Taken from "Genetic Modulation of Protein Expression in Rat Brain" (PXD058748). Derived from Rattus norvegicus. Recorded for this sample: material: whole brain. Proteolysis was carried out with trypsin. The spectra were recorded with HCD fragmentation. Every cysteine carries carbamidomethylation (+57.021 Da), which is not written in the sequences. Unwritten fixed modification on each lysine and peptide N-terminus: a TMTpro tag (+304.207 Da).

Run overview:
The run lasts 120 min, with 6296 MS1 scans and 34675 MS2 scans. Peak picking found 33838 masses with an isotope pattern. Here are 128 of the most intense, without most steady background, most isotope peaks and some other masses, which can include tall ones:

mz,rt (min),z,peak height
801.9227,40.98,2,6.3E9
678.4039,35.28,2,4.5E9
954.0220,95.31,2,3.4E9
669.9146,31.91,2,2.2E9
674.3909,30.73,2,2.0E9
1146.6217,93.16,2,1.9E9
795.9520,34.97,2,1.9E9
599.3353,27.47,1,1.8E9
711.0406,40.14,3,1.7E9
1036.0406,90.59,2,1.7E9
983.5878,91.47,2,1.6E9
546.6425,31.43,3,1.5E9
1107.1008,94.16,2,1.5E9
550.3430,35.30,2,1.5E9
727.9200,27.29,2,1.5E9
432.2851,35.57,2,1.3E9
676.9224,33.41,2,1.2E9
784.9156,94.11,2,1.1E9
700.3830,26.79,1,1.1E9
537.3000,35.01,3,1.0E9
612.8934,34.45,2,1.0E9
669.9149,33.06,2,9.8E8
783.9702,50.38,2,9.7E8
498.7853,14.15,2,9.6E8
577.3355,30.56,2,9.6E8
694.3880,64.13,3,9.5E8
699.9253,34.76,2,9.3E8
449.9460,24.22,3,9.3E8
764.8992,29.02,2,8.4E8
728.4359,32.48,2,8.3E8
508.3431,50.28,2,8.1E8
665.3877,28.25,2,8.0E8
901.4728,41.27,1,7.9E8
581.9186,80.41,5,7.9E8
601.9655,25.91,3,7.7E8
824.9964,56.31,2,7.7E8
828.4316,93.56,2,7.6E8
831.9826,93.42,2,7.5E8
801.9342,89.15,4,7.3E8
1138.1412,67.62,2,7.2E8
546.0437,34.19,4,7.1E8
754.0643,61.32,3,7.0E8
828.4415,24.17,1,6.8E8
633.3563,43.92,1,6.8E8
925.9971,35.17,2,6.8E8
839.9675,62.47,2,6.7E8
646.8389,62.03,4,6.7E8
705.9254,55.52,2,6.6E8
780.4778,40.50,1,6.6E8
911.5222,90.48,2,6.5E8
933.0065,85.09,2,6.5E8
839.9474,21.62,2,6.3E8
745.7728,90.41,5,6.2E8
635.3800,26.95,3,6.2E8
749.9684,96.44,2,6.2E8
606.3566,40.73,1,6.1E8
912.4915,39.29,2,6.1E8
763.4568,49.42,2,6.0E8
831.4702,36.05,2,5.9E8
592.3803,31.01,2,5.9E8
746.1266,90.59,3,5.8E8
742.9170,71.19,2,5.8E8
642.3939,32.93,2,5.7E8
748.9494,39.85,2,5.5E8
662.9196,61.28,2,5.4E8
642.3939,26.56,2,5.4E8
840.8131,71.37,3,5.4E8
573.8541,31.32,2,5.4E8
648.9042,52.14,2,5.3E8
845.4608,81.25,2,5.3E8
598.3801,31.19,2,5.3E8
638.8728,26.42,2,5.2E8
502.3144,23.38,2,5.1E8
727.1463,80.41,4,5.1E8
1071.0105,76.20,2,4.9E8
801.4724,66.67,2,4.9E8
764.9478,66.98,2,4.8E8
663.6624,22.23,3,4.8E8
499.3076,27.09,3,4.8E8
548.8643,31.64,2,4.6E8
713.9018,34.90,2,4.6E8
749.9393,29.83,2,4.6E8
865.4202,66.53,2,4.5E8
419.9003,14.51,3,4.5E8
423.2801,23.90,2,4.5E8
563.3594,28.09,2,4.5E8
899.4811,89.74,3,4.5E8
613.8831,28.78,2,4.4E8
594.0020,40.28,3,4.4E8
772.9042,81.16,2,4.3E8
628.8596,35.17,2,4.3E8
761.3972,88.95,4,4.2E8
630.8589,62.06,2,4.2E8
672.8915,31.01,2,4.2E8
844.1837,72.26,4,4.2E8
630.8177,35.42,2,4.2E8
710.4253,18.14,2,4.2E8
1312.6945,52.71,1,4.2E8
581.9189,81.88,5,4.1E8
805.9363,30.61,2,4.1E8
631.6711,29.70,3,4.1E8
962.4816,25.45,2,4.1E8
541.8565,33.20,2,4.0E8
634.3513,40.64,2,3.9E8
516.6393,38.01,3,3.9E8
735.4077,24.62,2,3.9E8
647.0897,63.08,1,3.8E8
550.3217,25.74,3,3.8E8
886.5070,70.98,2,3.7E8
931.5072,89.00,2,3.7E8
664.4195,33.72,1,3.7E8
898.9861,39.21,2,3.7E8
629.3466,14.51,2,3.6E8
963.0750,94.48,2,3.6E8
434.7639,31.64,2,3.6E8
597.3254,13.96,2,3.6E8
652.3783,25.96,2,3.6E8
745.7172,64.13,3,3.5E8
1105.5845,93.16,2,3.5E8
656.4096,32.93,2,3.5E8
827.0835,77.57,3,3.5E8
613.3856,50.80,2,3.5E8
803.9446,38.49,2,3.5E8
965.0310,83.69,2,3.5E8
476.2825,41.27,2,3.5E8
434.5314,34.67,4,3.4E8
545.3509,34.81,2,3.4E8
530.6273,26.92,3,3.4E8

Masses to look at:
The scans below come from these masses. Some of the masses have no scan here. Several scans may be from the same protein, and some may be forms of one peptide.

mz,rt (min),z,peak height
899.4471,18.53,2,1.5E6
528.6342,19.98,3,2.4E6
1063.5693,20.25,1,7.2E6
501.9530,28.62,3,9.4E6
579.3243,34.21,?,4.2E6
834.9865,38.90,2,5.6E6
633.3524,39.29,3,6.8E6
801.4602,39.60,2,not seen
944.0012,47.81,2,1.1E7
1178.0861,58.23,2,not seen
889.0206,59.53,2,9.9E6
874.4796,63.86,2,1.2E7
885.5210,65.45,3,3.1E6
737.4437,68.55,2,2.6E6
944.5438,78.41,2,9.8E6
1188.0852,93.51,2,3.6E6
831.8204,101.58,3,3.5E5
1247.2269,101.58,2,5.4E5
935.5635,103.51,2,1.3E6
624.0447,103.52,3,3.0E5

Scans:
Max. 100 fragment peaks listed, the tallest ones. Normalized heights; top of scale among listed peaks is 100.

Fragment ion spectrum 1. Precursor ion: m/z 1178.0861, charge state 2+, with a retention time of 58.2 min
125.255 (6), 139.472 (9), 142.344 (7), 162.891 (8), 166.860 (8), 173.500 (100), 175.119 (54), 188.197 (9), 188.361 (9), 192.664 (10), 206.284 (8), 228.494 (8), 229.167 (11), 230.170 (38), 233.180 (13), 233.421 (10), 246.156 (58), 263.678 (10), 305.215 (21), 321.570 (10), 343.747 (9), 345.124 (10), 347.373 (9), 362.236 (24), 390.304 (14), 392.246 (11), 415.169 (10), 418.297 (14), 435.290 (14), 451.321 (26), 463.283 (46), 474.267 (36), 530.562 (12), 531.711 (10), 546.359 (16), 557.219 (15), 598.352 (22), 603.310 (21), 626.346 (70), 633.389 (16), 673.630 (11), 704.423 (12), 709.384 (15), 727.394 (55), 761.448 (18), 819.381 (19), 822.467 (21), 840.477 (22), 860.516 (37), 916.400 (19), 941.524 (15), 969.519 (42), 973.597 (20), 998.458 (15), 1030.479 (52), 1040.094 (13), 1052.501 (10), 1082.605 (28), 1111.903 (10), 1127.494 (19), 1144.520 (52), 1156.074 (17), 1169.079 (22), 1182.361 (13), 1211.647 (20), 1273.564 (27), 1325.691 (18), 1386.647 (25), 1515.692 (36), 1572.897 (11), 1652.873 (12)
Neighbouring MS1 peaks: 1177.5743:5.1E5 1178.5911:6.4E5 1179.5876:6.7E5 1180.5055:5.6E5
Peak labels:
175.119	y1
246.156	y2
305.215	cleaved tag
362.236	b1
435.290	a2
463.283	b2
474.267	y4
557.219	PNSEE internal
598.352	a3
603.310	y5
626.346	b3
709.384	b4-H2O
727.394	b4
819.381	y7
822.467	b5-H2O
840.477	b5
916.400	y8-NH3
941.524	a6
969.519	b6
1030.479	y9
1082.605	b7
1127.494	y10-NH3
1144.520	y10
1169.079	parent-H2O^2
1211.647	b8
1273.564	y11
1325.691	b9
1386.647	y12
1515.692	y13
Likeliest peptide: GTYTIELENPNSEEVEAR 0.99
Source protein: Centrosomal protein 170 (Cep170, A0A0G2K315)

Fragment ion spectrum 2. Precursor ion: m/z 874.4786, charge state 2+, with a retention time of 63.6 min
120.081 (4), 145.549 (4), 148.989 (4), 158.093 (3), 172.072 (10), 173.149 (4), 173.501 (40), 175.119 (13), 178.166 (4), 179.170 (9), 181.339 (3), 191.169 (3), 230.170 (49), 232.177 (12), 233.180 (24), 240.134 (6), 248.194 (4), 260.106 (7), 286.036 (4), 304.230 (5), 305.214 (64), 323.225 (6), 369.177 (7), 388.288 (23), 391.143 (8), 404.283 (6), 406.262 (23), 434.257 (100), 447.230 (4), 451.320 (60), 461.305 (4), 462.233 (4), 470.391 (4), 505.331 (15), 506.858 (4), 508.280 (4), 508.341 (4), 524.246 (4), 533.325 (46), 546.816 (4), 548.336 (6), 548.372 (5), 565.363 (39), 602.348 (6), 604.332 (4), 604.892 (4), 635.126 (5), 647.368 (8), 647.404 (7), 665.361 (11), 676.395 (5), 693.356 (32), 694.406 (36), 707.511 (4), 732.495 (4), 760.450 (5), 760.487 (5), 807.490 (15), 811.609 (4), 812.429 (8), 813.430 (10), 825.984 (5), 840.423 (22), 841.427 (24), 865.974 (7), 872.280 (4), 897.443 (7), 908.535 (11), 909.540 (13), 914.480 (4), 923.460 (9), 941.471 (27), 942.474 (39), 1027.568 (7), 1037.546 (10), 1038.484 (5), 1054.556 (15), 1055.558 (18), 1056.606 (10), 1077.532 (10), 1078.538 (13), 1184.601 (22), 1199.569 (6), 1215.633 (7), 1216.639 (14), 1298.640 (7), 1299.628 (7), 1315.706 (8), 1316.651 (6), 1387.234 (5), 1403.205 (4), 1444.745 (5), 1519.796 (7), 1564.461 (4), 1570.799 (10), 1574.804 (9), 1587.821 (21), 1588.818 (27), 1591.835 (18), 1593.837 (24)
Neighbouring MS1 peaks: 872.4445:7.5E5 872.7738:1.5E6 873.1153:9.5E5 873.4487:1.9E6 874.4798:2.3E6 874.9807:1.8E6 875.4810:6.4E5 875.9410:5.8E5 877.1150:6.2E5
Peak labels:
120.081	F immonium
305.214	cleaved tag
406.262	a1
434.257	b1
451.320	y1
505.331	a2
533.325	b2
548.336	y2-NH3
565.363	y2
665.361	a3
676.395	y3-H2O
693.356	b3
694.406	y3
807.490	y4
812.429	a4
840.423	b4
841.427	b4+i
865.974	parent-NH3^2
908.535	y5
923.460	b5-H2O
941.471	b5
1054.556	b6
1055.558	b6+i
1215.633	y7
Likeliest peptide: EVCFTIENK 0.99
Source protein: Staphylococcal nuclease domain-containing protein 1 (Snd1, Q66X93)

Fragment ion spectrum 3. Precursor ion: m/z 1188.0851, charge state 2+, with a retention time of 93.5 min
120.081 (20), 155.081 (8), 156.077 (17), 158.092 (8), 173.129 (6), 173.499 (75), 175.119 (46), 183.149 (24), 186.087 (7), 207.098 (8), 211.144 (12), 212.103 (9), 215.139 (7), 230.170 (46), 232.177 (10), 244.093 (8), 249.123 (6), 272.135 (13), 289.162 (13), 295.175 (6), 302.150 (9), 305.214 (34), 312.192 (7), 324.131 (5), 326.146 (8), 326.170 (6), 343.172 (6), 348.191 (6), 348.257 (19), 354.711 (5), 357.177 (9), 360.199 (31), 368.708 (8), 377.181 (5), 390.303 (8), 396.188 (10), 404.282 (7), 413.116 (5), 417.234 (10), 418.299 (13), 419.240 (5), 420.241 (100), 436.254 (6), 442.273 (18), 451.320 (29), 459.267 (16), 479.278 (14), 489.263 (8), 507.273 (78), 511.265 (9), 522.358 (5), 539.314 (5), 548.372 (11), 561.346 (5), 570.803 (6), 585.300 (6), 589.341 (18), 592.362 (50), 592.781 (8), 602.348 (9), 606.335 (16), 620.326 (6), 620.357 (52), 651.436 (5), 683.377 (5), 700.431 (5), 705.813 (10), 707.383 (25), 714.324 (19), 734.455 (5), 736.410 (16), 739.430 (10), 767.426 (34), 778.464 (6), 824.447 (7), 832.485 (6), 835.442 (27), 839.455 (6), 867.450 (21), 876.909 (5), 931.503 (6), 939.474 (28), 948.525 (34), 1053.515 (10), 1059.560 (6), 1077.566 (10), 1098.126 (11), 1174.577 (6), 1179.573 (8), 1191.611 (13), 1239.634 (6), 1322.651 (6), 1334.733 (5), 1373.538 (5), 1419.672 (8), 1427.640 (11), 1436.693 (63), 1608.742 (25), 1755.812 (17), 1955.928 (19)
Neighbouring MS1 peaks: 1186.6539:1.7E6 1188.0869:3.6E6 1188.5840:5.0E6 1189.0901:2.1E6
Peak labels:
120.081	F immonium
158.092	y1-NH3
175.119	y1
186.087	AN internal
244.093	NE internal
249.123	TF internal
272.135	y2-NH3
289.162	y2
305.214	cleaved tag
343.172	y3-NH3
348.191	SIF internal
357.177	NEL internal
360.199	y3
377.181	QTF internal
420.241	b1
459.267	y4
479.278	a2
489.263	b2-H2O
507.273	b2
592.362	a3
602.348	b3-H2O
606.335	y5
620.357	b3
707.383	y6
739.430	a4
767.426	b4
824.447	b5
835.442	y7
931.503	y8-NH3
939.474	b6
948.525	y8
1053.515	b7
1059.560	y9-H2O
1077.566	y9
1174.577	y10-NH3
1179.573	parent-NH3^2
1191.611	y10
1322.651	y11
1419.672	y12-NH3
1427.640	b10
1436.693	y12
1608.742	y14
1755.812	y15
1955.928	y17
Likeliest peptide: DSIFGDNMNELQTFVANR 0.99
Source protein: Glutamate receptor ionotropic, NMDA 2A (Grin2a, Q00959)

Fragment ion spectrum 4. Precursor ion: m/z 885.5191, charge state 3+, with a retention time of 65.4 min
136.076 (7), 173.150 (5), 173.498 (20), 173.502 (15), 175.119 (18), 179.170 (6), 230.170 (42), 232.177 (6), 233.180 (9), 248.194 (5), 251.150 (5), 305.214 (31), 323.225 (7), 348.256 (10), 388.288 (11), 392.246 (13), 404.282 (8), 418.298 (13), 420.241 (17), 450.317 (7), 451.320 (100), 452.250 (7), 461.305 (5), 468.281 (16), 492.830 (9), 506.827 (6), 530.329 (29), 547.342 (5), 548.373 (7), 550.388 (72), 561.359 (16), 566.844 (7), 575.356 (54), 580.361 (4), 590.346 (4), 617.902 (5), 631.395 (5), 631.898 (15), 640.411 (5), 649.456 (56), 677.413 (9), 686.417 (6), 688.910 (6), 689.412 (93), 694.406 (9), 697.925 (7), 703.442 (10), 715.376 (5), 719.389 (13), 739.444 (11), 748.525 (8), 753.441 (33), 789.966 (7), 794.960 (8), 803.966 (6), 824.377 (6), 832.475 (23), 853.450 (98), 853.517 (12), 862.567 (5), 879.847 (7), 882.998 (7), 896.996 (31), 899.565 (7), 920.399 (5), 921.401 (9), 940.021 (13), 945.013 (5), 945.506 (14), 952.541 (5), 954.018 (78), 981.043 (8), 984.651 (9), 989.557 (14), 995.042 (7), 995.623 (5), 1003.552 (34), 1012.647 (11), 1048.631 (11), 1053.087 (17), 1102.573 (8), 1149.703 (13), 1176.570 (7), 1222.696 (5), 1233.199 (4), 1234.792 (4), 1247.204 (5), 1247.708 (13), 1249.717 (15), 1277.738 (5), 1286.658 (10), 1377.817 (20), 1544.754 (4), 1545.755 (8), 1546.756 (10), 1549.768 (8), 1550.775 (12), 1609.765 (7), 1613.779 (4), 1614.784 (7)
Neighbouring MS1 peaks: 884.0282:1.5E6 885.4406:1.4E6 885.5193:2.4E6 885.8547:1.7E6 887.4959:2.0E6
Peak labels:
251.150	IH internal
305.214	cleaved tag
418.298	b1
451.320	y1
506.827	b6^2
547.342	b2
550.388	y2
566.844	b7-NH3^2
575.356	b7^2
631.898	b8^2
649.456	y3
686.417	b3-NH3
689.412	b9^2
703.442	b3
748.525	y4
753.441	b10^2
794.960	b11-H2O^2
803.966	b11^2
832.475	b12^2
862.567	y5
879.847	parent-NH3^3
896.996	b13^2
899.565	b5
945.013	b14-H2O^2
945.506	b14-NH3^2
954.018	b14^2
984.651	a6
995.042	b15-NH3^2
995.623	b6-NH3
1003.552	b15^2
1012.647	b6
1048.631	y7
1053.087	b16^2
1149.703	b7
1277.738	y9
1377.817	b9
Likeliest peptide: LERPVIHIDQTGENVVVK 0.99
Source protein: Amine oxidase [flavin-containing] B (Maob, P19643)

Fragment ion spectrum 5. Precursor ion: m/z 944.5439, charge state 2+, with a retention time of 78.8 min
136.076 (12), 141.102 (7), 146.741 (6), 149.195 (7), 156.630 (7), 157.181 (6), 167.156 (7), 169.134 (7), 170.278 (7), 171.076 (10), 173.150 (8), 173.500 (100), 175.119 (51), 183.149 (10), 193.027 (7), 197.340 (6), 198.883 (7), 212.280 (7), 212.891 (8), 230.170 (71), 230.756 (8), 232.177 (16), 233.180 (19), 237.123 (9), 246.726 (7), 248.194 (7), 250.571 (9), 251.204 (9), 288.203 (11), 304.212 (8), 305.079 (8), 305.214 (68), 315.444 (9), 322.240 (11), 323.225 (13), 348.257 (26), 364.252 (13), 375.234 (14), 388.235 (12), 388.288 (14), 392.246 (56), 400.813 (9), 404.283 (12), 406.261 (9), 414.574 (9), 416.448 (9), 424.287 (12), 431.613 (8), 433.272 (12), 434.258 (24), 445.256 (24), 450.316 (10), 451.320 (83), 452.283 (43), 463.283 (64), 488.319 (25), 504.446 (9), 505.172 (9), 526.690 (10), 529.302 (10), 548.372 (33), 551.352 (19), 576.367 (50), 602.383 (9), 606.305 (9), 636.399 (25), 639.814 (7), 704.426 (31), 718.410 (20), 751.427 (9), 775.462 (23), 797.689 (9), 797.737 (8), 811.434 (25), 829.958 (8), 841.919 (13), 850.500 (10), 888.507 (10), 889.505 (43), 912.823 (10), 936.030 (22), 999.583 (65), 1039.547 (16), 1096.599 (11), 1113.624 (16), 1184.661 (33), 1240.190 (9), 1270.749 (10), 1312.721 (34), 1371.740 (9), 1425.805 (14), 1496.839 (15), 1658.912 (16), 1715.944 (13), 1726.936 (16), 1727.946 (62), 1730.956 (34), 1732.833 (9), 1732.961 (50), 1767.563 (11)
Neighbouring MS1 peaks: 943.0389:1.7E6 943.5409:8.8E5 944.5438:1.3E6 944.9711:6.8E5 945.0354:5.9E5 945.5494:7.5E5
Peak labels:
175.119	y1
288.203	y2
305.214	cleaved tag
364.252	a1
375.234	y3
392.246	b1
463.283	b2
488.319	y4
548.372	a3
576.367	b3
704.426	b4
718.410	y6
775.462	b5
889.505	b6
936.030	parent-NH3^2
999.583	y9
1096.599	y10-NH3
1113.624	y10
1184.661	y11
1312.721	y12
1425.805	y13
1496.839	y14
Likeliest peptide: SAIQANPALTELSLR 0.99
Source protein: Ribonuclease inhibitor (Rnh1, P29315)

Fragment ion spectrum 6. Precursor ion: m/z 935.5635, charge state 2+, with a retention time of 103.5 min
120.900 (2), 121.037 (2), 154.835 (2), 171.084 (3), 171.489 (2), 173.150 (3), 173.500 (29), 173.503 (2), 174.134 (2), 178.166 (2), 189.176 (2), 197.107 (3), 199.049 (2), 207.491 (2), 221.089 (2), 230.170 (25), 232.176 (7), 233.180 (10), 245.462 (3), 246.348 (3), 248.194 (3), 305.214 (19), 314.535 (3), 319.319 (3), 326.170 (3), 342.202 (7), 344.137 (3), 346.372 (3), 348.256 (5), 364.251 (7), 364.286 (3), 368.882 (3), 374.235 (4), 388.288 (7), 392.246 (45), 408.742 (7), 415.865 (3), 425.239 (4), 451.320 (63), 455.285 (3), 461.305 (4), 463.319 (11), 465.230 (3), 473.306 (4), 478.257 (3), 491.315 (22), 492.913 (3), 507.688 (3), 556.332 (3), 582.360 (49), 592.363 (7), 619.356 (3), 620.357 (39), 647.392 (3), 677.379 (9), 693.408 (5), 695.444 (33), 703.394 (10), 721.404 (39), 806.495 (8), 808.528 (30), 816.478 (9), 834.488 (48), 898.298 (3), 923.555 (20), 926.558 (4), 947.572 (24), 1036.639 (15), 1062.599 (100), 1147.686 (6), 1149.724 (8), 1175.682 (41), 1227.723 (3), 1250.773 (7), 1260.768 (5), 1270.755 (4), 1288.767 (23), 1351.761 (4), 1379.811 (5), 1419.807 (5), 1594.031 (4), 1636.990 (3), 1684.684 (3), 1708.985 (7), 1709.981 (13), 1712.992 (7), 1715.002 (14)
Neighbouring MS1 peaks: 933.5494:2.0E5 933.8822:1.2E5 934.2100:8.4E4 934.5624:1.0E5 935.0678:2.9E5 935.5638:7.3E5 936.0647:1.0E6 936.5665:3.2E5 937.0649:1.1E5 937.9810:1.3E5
Peak labels:
305.214	cleaved tag
342.202	LLD internal
364.251	a1
392.246	b1
451.320	y1
455.285	LLDL internal
463.319	a2
473.306	b2-H2O
491.315	b2
582.360	y2
592.363	a3
620.357	b3
693.408	a4
695.444	y3
703.394	b4-H2O
721.404	b4
806.495	a5
808.528	y4
816.478	b5-H2O
834.488	b5
923.555	y5
926.558	parent-H2O^2
947.572	b6
1036.639	y6
1062.599	b7
1147.686	a8
1149.724	y7
1175.682	b8
1250.773	y8
1260.768	a9
1270.755	b9-H2O
1288.767	b9
1379.811	y9
1419.807	b10
Likeliest peptide: SVETLLDLIMK 0.99
Source protein: Ras-related protein Rab-27B (Rab27b, Q99P74)

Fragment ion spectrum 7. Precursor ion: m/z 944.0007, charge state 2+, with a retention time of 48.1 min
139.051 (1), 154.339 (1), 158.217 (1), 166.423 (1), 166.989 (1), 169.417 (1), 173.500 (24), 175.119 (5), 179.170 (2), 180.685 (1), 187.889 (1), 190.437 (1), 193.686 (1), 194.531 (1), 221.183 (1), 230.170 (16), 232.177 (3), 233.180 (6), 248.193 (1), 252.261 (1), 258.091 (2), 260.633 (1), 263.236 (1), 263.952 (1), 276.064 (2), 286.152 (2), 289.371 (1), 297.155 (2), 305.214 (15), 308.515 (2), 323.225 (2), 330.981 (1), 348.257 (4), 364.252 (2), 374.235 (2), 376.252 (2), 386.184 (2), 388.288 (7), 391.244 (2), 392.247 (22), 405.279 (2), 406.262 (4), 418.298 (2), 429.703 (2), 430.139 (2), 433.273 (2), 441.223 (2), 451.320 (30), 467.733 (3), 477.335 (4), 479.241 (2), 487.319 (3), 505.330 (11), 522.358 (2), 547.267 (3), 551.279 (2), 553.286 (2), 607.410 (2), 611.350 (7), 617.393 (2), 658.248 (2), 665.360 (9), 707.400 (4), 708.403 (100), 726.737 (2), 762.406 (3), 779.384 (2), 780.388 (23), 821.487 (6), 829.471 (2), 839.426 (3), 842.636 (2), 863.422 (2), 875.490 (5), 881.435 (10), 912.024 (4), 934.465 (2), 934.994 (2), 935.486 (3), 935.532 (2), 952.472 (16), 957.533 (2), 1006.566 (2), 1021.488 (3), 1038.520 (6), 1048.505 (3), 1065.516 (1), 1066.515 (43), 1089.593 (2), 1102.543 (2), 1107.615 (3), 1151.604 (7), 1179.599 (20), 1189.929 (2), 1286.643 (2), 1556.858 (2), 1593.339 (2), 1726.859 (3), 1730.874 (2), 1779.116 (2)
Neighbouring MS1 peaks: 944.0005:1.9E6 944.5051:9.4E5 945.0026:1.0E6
Peak labels:
258.091	PC internal
276.064	CD internal
305.214	cleaved tag
364.252	a1
392.247	b1
451.320	y1
477.335	a2
487.319	b2-H2O
505.330	b2
611.350	y2
665.360	b3
708.403	y3
780.388	b4
821.487	y4
863.422	b5-H2O
881.435	b5
934.465	b6-H2O
934.994	parent-H2O^2
935.486	parent-NH3^2
935.532	y5
952.472	b6
1006.566	y6
1038.520	a7
1048.505	b7-H2O
1066.515	b7
1107.615	y7
1151.604	a8
1179.599	b8
Likeliest peptide: SICDTANIPCK 0.99
Source protein: Ribonuclease 4 (Rnase4, O55004)

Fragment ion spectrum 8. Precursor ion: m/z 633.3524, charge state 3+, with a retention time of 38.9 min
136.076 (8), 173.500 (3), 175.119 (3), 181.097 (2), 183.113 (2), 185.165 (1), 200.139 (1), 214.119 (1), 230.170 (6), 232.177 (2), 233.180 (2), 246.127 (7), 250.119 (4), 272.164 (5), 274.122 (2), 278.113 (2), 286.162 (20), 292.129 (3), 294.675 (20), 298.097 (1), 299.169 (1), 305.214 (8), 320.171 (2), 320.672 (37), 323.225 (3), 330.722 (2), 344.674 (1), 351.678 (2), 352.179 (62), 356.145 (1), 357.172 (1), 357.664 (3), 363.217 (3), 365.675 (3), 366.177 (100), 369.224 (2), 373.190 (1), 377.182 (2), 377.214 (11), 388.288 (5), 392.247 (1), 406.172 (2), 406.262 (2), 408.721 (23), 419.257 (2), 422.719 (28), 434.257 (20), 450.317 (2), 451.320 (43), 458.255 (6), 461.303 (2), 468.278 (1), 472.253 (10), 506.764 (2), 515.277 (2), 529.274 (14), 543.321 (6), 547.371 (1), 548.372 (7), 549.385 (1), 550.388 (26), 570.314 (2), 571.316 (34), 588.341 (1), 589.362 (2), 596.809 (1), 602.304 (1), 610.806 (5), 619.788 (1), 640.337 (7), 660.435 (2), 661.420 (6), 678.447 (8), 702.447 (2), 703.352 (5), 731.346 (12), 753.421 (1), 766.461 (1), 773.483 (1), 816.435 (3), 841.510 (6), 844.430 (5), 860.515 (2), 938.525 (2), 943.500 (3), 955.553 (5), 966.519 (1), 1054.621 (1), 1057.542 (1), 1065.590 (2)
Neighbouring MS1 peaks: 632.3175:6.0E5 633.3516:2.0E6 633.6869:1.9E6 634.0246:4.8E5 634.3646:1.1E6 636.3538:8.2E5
Peak labels:
136.076	Y immonium
214.119	VN internal
246.127	CI-CO internal
250.119	NY-CO internal
274.122	CI internal
278.113	NY internal
286.162	b2^2
292.129	YQ internal
298.097	HC internal
305.214	cleaved tag
357.172	b3-H2O^2
366.177	b3^2
373.190	CIV internal
377.182	VNY internal
406.172	NYQ internal
406.262	a1
422.719	b4^2
434.257	b1
451.320	y1
472.253	b5^2
529.274	b6^2
543.321	a2
550.388	y2
571.316	b2
610.806	b7^2
660.435	y3-H2O
661.420	y3-NH3
678.447	y3
703.352	a3
731.346	b3
816.435	a4
841.510	y4
844.430	b4
938.525	y5-NH3
943.500	b5
955.553	y5
1054.621	y6
1057.542	b6
Likeliest peptide: EHCIVNYQVK 0.99
Source protein: Carboxymethylenebutenolidase homolog (Cmbl, Q7TP52)

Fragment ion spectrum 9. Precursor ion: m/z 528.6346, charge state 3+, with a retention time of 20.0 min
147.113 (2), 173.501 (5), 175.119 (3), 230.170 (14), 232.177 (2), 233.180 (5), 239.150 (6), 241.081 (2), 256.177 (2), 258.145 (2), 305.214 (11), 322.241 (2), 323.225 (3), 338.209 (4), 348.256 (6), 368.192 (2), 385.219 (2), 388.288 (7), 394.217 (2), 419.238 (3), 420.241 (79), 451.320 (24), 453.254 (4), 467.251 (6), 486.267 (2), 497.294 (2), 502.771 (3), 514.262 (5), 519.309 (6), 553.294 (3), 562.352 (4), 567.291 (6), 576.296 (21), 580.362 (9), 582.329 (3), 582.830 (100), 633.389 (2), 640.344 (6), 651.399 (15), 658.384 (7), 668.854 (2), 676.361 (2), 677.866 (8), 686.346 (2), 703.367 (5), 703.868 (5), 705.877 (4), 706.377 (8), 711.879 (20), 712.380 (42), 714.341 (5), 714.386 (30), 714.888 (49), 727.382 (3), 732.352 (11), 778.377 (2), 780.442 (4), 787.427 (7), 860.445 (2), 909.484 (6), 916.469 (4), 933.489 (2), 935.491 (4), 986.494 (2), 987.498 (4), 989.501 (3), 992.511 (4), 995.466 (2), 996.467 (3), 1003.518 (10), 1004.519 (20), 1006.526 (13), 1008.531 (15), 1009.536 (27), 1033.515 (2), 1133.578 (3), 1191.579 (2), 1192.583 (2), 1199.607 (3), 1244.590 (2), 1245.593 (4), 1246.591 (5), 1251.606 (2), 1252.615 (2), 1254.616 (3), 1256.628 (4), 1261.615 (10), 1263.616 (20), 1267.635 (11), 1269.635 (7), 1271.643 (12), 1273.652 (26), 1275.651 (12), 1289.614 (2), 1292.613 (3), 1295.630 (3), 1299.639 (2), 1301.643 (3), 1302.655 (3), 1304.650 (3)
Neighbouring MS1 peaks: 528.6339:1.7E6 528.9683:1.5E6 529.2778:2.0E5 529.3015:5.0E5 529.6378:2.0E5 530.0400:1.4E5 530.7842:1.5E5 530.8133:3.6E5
Peak labels:
305.214	cleaved tag
338.209	b3^2
385.219	VRE internal
394.217	b4-NH3^2
420.241	b1
451.320	y1
467.251	b5^2
502.771	b6^2
514.262	VREE internal
519.309	b2
562.352	y2-H2O
567.291	b7^2
580.362	y2
582.830	y7^2
633.389	y3-H2O
651.399	y3
658.384	b3-NH3
780.442	y4
787.427	b4-NH3
909.484	y5
916.469	b5-NH3
933.489	b5
987.498	b6-NH3
1133.578	b7
Likeliest peptide: DVREEAEK 0.99
Source protein: Proteasome subunit alpha type-3 (Psma3, P18422)

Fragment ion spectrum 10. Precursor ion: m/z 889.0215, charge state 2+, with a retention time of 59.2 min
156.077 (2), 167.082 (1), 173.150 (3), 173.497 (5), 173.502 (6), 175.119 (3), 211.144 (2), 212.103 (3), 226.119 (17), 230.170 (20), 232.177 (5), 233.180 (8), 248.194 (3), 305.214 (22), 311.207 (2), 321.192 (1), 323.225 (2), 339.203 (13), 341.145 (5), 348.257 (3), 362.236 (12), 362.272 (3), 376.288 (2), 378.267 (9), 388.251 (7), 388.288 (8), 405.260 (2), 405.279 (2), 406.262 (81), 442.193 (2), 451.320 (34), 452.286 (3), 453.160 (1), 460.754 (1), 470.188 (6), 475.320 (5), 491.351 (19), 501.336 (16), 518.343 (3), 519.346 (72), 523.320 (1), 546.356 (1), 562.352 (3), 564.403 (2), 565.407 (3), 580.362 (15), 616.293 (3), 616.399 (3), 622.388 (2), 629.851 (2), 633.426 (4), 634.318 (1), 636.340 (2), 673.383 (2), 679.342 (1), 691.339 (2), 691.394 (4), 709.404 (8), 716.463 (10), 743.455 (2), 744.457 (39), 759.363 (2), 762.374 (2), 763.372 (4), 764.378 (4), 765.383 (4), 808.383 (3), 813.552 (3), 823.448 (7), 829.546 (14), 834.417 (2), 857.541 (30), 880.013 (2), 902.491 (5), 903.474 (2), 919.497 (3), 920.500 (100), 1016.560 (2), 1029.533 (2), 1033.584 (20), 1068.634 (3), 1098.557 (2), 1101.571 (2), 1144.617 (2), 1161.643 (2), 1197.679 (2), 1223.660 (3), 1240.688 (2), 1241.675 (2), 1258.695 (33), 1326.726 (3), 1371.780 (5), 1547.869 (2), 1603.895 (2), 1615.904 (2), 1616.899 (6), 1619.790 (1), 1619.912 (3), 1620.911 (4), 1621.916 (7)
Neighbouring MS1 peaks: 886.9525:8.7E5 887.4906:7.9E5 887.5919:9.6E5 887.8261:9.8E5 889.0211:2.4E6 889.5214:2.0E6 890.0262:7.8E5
Peak labels:
211.144	LP internal
212.103	PN internal
226.119	PQ internal
305.214	cleaved tag
339.203	LPQ internal
341.145	PNE internal
378.267	a1
406.262	b1
451.320	y1
452.286	LPQL internal
460.754	y5^2
470.188	PNEE internal
491.351	a2
501.336	b2-H2O
519.346	b2
562.352	y2-H2O
580.362	y2
616.399	b3
629.851	y8^2
679.342	PQLPNE internal
691.394	y3-H2O
709.404	y3
716.463	a4
744.457	b4
823.448	y4
829.546	a5
857.541	b5
880.013	parent-H2O^2
902.491	y5-H2O
903.474	y5-NH3
920.500	y5
1016.560	y6-NH3
1033.584	y6
1068.634	b7
1144.617	y7-NH3
1161.643	y7
1197.679	b8
1240.688	y8-H2O
1241.675	y8-NH3
1258.695	y8
1326.726	b9
1371.780	y9
Likeliest peptide: TLPQLPNEEK 0.99
Source protein: Centrosomal protein 170 (Cep170, A0A0G2K315)

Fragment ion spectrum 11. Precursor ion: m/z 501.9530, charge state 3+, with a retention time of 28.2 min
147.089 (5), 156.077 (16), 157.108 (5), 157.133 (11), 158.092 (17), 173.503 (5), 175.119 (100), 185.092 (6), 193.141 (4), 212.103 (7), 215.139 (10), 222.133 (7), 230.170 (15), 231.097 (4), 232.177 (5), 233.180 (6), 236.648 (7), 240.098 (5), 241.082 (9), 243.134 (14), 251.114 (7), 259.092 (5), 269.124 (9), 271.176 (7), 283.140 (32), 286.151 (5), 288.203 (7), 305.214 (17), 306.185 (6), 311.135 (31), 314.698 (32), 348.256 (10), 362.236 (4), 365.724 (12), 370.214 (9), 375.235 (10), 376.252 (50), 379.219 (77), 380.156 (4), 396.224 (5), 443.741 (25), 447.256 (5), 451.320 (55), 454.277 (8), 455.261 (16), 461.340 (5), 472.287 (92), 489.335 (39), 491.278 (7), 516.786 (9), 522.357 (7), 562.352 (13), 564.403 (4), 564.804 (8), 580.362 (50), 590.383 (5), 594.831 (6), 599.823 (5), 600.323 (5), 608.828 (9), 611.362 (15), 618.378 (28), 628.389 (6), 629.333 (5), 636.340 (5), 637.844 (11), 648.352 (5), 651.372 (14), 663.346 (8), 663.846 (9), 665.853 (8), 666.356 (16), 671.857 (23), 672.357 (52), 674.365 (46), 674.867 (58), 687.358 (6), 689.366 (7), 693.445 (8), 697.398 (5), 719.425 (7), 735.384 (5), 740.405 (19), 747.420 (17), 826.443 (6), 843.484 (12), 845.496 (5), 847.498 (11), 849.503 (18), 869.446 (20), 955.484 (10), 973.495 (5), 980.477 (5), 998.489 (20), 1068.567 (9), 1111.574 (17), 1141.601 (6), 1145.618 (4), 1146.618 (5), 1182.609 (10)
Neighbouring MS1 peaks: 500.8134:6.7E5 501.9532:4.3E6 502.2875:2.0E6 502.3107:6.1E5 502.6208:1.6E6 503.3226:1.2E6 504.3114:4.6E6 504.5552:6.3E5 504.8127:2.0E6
Peak labels:
157.108	y1-H2O
158.092	y1-NH3
175.119	y1
185.092	PS internal
215.139	LE-CO internal
231.097	EE-CO internal
236.648	y4^2
241.082	EE-H2O internal
243.134	LE internal
259.092	EE internal
271.176	y2-NH3
286.151	ER internal
288.203	y2
305.214	cleaved tag
306.185	y5-NH3^2
314.698	y5^2
348.256	a1
370.214	y6-H2O^2
375.235	y3
376.252	b1
379.219	y6^2
443.741	y7^2
454.277	y4-H2O
455.261	y4-NH3
461.340	a2
472.287	y4
489.335	b2
516.786	b6^2
564.804	y9^2
590.383	a3
599.823	b8-H2O^2
600.323	b8-H2O^2+i
608.828	b8^2
611.362	y5-NH3
618.378	b3
628.389	y5
719.425	a4
740.405	y6-NH3
747.420	b4
869.446	y7-NH3
998.489	y8-NH3
1111.574	y9-NH3
Likeliest peptide: ALEEERPSLR 0.99
Source protein: Ribonuclease inhibitor (Rnh1, P29315)

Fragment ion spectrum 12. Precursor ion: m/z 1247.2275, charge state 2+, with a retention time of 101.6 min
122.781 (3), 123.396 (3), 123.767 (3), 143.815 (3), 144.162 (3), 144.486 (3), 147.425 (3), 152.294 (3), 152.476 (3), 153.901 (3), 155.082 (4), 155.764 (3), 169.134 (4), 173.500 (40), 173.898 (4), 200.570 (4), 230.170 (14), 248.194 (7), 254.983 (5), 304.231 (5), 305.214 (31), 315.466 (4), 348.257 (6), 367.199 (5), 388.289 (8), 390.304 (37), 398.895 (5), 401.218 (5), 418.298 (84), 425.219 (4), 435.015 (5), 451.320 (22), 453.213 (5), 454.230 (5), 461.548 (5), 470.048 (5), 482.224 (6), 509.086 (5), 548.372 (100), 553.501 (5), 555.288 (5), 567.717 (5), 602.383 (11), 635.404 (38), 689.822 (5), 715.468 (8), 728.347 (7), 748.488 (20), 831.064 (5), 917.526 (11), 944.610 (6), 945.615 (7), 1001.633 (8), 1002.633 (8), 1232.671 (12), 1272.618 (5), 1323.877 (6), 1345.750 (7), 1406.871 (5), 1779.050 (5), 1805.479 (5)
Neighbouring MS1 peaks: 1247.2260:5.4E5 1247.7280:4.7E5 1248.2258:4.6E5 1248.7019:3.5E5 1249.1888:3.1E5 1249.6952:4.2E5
Peak labels:
155.082	GP internal
305.214	cleaved tag
390.304	a1
401.218	FGPV internal
418.298	b1
451.320	y1
548.372	y2
602.383	b3
635.404	y3
715.468	b4
748.488	y4
917.526	b6
944.610	y6
945.615	y6+i
1001.633	y7
1002.633	y7+i
1232.671	b9
1345.750	b10
Likeliest peptide: LPSISDLDSIFGPVLSPK 0.99
Source protein: SH3-containing GRB2-like protein 3-interacting protein 1 (Sgip1, P0DJJ3)

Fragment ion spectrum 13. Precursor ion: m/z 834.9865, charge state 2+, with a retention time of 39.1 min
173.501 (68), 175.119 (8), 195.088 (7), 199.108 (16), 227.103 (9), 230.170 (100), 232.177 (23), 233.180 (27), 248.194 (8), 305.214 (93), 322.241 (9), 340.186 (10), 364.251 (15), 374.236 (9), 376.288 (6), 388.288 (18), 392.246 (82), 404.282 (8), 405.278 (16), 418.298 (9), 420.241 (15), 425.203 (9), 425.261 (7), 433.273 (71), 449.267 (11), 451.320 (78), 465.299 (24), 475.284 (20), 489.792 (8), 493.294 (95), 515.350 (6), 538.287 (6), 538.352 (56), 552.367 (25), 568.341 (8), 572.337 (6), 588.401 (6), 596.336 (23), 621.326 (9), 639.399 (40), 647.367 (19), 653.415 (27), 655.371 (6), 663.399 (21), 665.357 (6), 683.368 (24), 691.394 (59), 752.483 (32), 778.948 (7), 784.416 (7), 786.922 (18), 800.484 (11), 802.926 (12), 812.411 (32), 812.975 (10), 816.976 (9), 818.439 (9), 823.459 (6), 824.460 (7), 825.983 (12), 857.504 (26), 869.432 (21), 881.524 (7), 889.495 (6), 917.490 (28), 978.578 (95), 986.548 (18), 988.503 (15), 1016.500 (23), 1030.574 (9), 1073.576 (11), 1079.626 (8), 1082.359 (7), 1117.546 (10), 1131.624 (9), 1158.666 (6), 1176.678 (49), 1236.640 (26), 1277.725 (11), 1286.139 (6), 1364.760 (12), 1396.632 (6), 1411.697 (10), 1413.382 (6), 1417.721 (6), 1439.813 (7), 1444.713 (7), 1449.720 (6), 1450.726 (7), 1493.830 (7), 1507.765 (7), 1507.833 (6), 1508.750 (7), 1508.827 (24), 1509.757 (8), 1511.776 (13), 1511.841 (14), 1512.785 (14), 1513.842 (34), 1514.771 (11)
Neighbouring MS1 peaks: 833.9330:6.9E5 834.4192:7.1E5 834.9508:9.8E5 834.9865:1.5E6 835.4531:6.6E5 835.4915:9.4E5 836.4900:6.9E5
Peak labels:
305.214	cleaved tag
340.186	PEL internal
364.251	a1
392.246	b1
425.203	PTPE internal
451.320	y1
465.299	a2
475.284	b2-H2O
489.792	y6^2
493.294	b2
538.287	PTPEL internal
538.352	y2
572.337	b3-H2O
639.399	y3
663.399	a4
691.394	b4
752.483	y4
825.983	parent-H2O^2
881.524	y5
889.495	a6
917.490	b6
978.578	y6
1030.574	b7
1079.626	y7
1131.624	b8
1158.666	y8-H2O
1176.678	y8
1277.725	y9
Likeliest peptide: STPTPELTSK 0.99
Source protein: SH3-containing GRB2-like protein 3-interacting protein 1 (Sgip1, P0DJJ3)

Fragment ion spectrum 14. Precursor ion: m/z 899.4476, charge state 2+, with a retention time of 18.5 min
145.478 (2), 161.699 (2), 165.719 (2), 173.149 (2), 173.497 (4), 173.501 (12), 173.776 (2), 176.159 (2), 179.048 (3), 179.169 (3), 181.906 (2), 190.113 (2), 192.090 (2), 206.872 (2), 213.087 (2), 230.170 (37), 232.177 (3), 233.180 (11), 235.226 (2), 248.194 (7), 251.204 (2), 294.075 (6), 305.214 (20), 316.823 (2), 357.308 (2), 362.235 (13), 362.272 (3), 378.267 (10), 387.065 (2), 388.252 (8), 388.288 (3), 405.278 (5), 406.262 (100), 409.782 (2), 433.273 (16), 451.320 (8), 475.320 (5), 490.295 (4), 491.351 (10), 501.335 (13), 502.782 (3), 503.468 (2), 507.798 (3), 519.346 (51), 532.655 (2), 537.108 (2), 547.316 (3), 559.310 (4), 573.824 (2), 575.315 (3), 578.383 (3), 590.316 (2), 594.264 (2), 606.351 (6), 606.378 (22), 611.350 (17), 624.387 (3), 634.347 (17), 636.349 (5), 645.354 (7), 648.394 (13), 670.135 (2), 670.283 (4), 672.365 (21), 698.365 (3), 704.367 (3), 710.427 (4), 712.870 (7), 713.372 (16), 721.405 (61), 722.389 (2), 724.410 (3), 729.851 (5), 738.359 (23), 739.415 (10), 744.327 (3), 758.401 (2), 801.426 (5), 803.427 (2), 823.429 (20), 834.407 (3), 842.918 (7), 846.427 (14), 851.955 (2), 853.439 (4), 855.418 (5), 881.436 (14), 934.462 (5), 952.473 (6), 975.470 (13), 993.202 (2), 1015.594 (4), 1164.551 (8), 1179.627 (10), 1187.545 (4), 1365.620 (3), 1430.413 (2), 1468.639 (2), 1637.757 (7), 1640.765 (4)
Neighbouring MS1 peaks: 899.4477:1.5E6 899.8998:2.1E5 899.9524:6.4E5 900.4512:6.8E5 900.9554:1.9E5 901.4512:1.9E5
Peak labels:
305.214	cleaved tag
405.278	a1
433.273	b1
451.320	y1
490.295	b2
547.316	b3
606.351	a4
611.350	y2
634.347	b4
823.429	y4
846.427	b6
934.462	y5-H2O
952.473	y5
975.470	b7
1164.551	y7
1187.545	b9
1365.620	y10
Likeliest peptide: QGGSPDEPDCK 0.99
Source protein: A kinase (PRKA) anchor protein 8-like (Akap8l, A0A9K3Y6N0)

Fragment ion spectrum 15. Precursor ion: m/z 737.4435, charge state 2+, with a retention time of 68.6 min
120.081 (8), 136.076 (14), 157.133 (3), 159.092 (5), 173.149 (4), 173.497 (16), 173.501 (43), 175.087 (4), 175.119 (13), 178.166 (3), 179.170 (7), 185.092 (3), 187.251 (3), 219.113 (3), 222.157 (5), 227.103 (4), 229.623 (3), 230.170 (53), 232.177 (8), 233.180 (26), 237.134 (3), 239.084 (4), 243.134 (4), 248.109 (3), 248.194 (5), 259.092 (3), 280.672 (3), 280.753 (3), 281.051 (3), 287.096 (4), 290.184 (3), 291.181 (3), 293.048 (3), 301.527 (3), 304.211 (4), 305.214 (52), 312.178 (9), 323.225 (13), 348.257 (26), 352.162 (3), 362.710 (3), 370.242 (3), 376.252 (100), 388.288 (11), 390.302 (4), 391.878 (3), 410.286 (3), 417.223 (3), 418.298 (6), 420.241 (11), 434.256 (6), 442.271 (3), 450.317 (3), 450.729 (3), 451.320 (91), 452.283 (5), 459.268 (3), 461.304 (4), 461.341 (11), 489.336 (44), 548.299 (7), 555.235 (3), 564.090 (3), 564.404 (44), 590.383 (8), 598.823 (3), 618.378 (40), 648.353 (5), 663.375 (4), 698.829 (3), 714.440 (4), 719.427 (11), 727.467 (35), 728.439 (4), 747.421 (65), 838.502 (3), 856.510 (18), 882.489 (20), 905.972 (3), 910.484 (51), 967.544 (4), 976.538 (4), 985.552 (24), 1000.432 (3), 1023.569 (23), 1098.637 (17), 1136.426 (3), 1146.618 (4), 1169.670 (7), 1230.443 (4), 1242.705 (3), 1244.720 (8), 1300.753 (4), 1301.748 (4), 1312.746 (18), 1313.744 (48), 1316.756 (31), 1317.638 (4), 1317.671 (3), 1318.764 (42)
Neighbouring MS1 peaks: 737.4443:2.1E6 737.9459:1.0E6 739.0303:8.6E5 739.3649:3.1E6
Peak labels:
136.076	Y immonium
243.134	IE internal
259.092	EE internal
305.214	cleaved tag
348.257	a1
376.252	b1
420.241	y4-NH3^2
451.320	y1
461.341	a2
489.336	b2
564.404	y2
590.383	a3
618.378	b3
719.427	a4
727.467	y3
728.439	parent-H2O^2
747.421	b4
838.502	y4-H2O
856.510	y4
882.489	a5
910.484	b5
967.544	y5-H2O
985.552	y5
1023.569	b6
1098.637	y6
Likeliest peptide: AIEEYLK 0.99
Source protein: Disabled homolog 2-interacting protein (Dab2ip, Q6P730)

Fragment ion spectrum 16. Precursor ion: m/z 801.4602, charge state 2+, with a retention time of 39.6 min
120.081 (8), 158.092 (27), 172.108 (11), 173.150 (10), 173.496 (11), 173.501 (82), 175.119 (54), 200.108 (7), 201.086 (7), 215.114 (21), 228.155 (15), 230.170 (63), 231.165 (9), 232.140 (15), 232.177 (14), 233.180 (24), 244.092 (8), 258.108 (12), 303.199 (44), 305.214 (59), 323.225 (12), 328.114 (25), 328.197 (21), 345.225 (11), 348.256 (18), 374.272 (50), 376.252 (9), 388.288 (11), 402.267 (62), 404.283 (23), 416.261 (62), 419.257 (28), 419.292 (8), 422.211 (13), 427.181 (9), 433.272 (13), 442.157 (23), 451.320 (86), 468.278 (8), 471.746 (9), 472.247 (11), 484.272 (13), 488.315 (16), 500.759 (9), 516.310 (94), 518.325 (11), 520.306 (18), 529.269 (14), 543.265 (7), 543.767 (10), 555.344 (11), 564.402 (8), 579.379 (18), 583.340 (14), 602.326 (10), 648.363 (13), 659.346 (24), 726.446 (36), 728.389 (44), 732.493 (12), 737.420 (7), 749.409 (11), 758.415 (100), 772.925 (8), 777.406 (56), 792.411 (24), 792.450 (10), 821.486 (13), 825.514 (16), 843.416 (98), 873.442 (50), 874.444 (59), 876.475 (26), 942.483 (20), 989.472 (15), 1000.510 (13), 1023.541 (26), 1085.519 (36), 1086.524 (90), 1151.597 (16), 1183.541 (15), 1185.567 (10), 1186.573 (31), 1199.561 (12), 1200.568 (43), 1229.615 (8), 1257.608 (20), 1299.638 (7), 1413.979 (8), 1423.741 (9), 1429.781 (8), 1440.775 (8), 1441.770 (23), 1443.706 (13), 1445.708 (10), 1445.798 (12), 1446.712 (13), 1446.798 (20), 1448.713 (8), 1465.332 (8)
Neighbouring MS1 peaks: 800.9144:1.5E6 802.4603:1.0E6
Peak labels:
120.081	F immonium
305.214	cleaved tag
419.257	b1
451.320	y1
520.306	b2
579.379	y2
648.363	b3
726.446	y3
749.409	a4
777.406	b4
792.450	parent-H2O^2
825.514	y4
876.475	b5
1023.541	b6
1151.597	b7
Likeliest peptide: NTQEVFQK 0.99
Source protein: Lactosylceramide alpha-2,3-sialyltransferase (St3gal5, Q68G12)

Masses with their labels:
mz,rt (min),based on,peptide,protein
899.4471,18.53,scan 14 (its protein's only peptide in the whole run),QGGSPDEPDCK,Akap8l (rests on one peptide)
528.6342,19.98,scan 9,DVREEAEK,Psma3
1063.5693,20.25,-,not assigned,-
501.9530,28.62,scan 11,ALEEERPSLR,Rnh1
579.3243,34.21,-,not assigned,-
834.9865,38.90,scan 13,STPTPELTSK,Sgip1
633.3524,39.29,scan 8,EHCIVNYQVK,Cmbl
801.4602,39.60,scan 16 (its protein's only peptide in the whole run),NTQEVFQK,St3gal5 (rests on one peptide)
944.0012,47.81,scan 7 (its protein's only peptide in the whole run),SICDTANIPCK,Rnase4 (rests on one peptide)
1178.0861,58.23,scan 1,GTYTIELENPNSEEVEAR,Cep170
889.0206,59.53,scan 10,TLPQLPNEEK,Cep170
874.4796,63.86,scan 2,EVCFTIENK,Snd1
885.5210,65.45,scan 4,LERPVIHIDQTGENVVVK,Maob
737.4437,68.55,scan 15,AIEEYLK,Dab2ip
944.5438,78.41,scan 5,SAIQANPALTELSLR,Rnh1
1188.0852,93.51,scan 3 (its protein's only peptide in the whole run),DSIFGDNMNELQTFVANR,Grin2a (rests on one peptide)
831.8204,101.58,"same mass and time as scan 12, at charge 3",LPSISDLDSIFGPVLSPK,Sgip1
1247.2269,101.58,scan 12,LPSISDLDSIFGPVLSPK,Sgip1
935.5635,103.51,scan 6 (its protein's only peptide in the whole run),SVETLLDLIMK,Rab27b (rests on one peptide)
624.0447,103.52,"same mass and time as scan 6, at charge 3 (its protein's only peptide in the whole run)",SVETLLDLIMK,Rab27b (rests on one peptide)

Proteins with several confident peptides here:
- Scans 1 and 10: 2 peptides of Centrosomal protein 170 (Cep170, A0A0G2K315). These scans cover residues 559-576 and 701-710 of its 1650 residues.
- Scans 5 and 11: 2 peptides of Ribonuclease inhibitor (Rnh1, P29315). These scans cover residues 45-59 and 444-453 of its 456 residues.
- Scans 12 and 13: 2 peptides of SH3-containing GRB2-like protein 3-interacting protein 1 (Sgip1, P0DJJ3). These scans cover residues 179-188 and 285-302 of its 827 residues.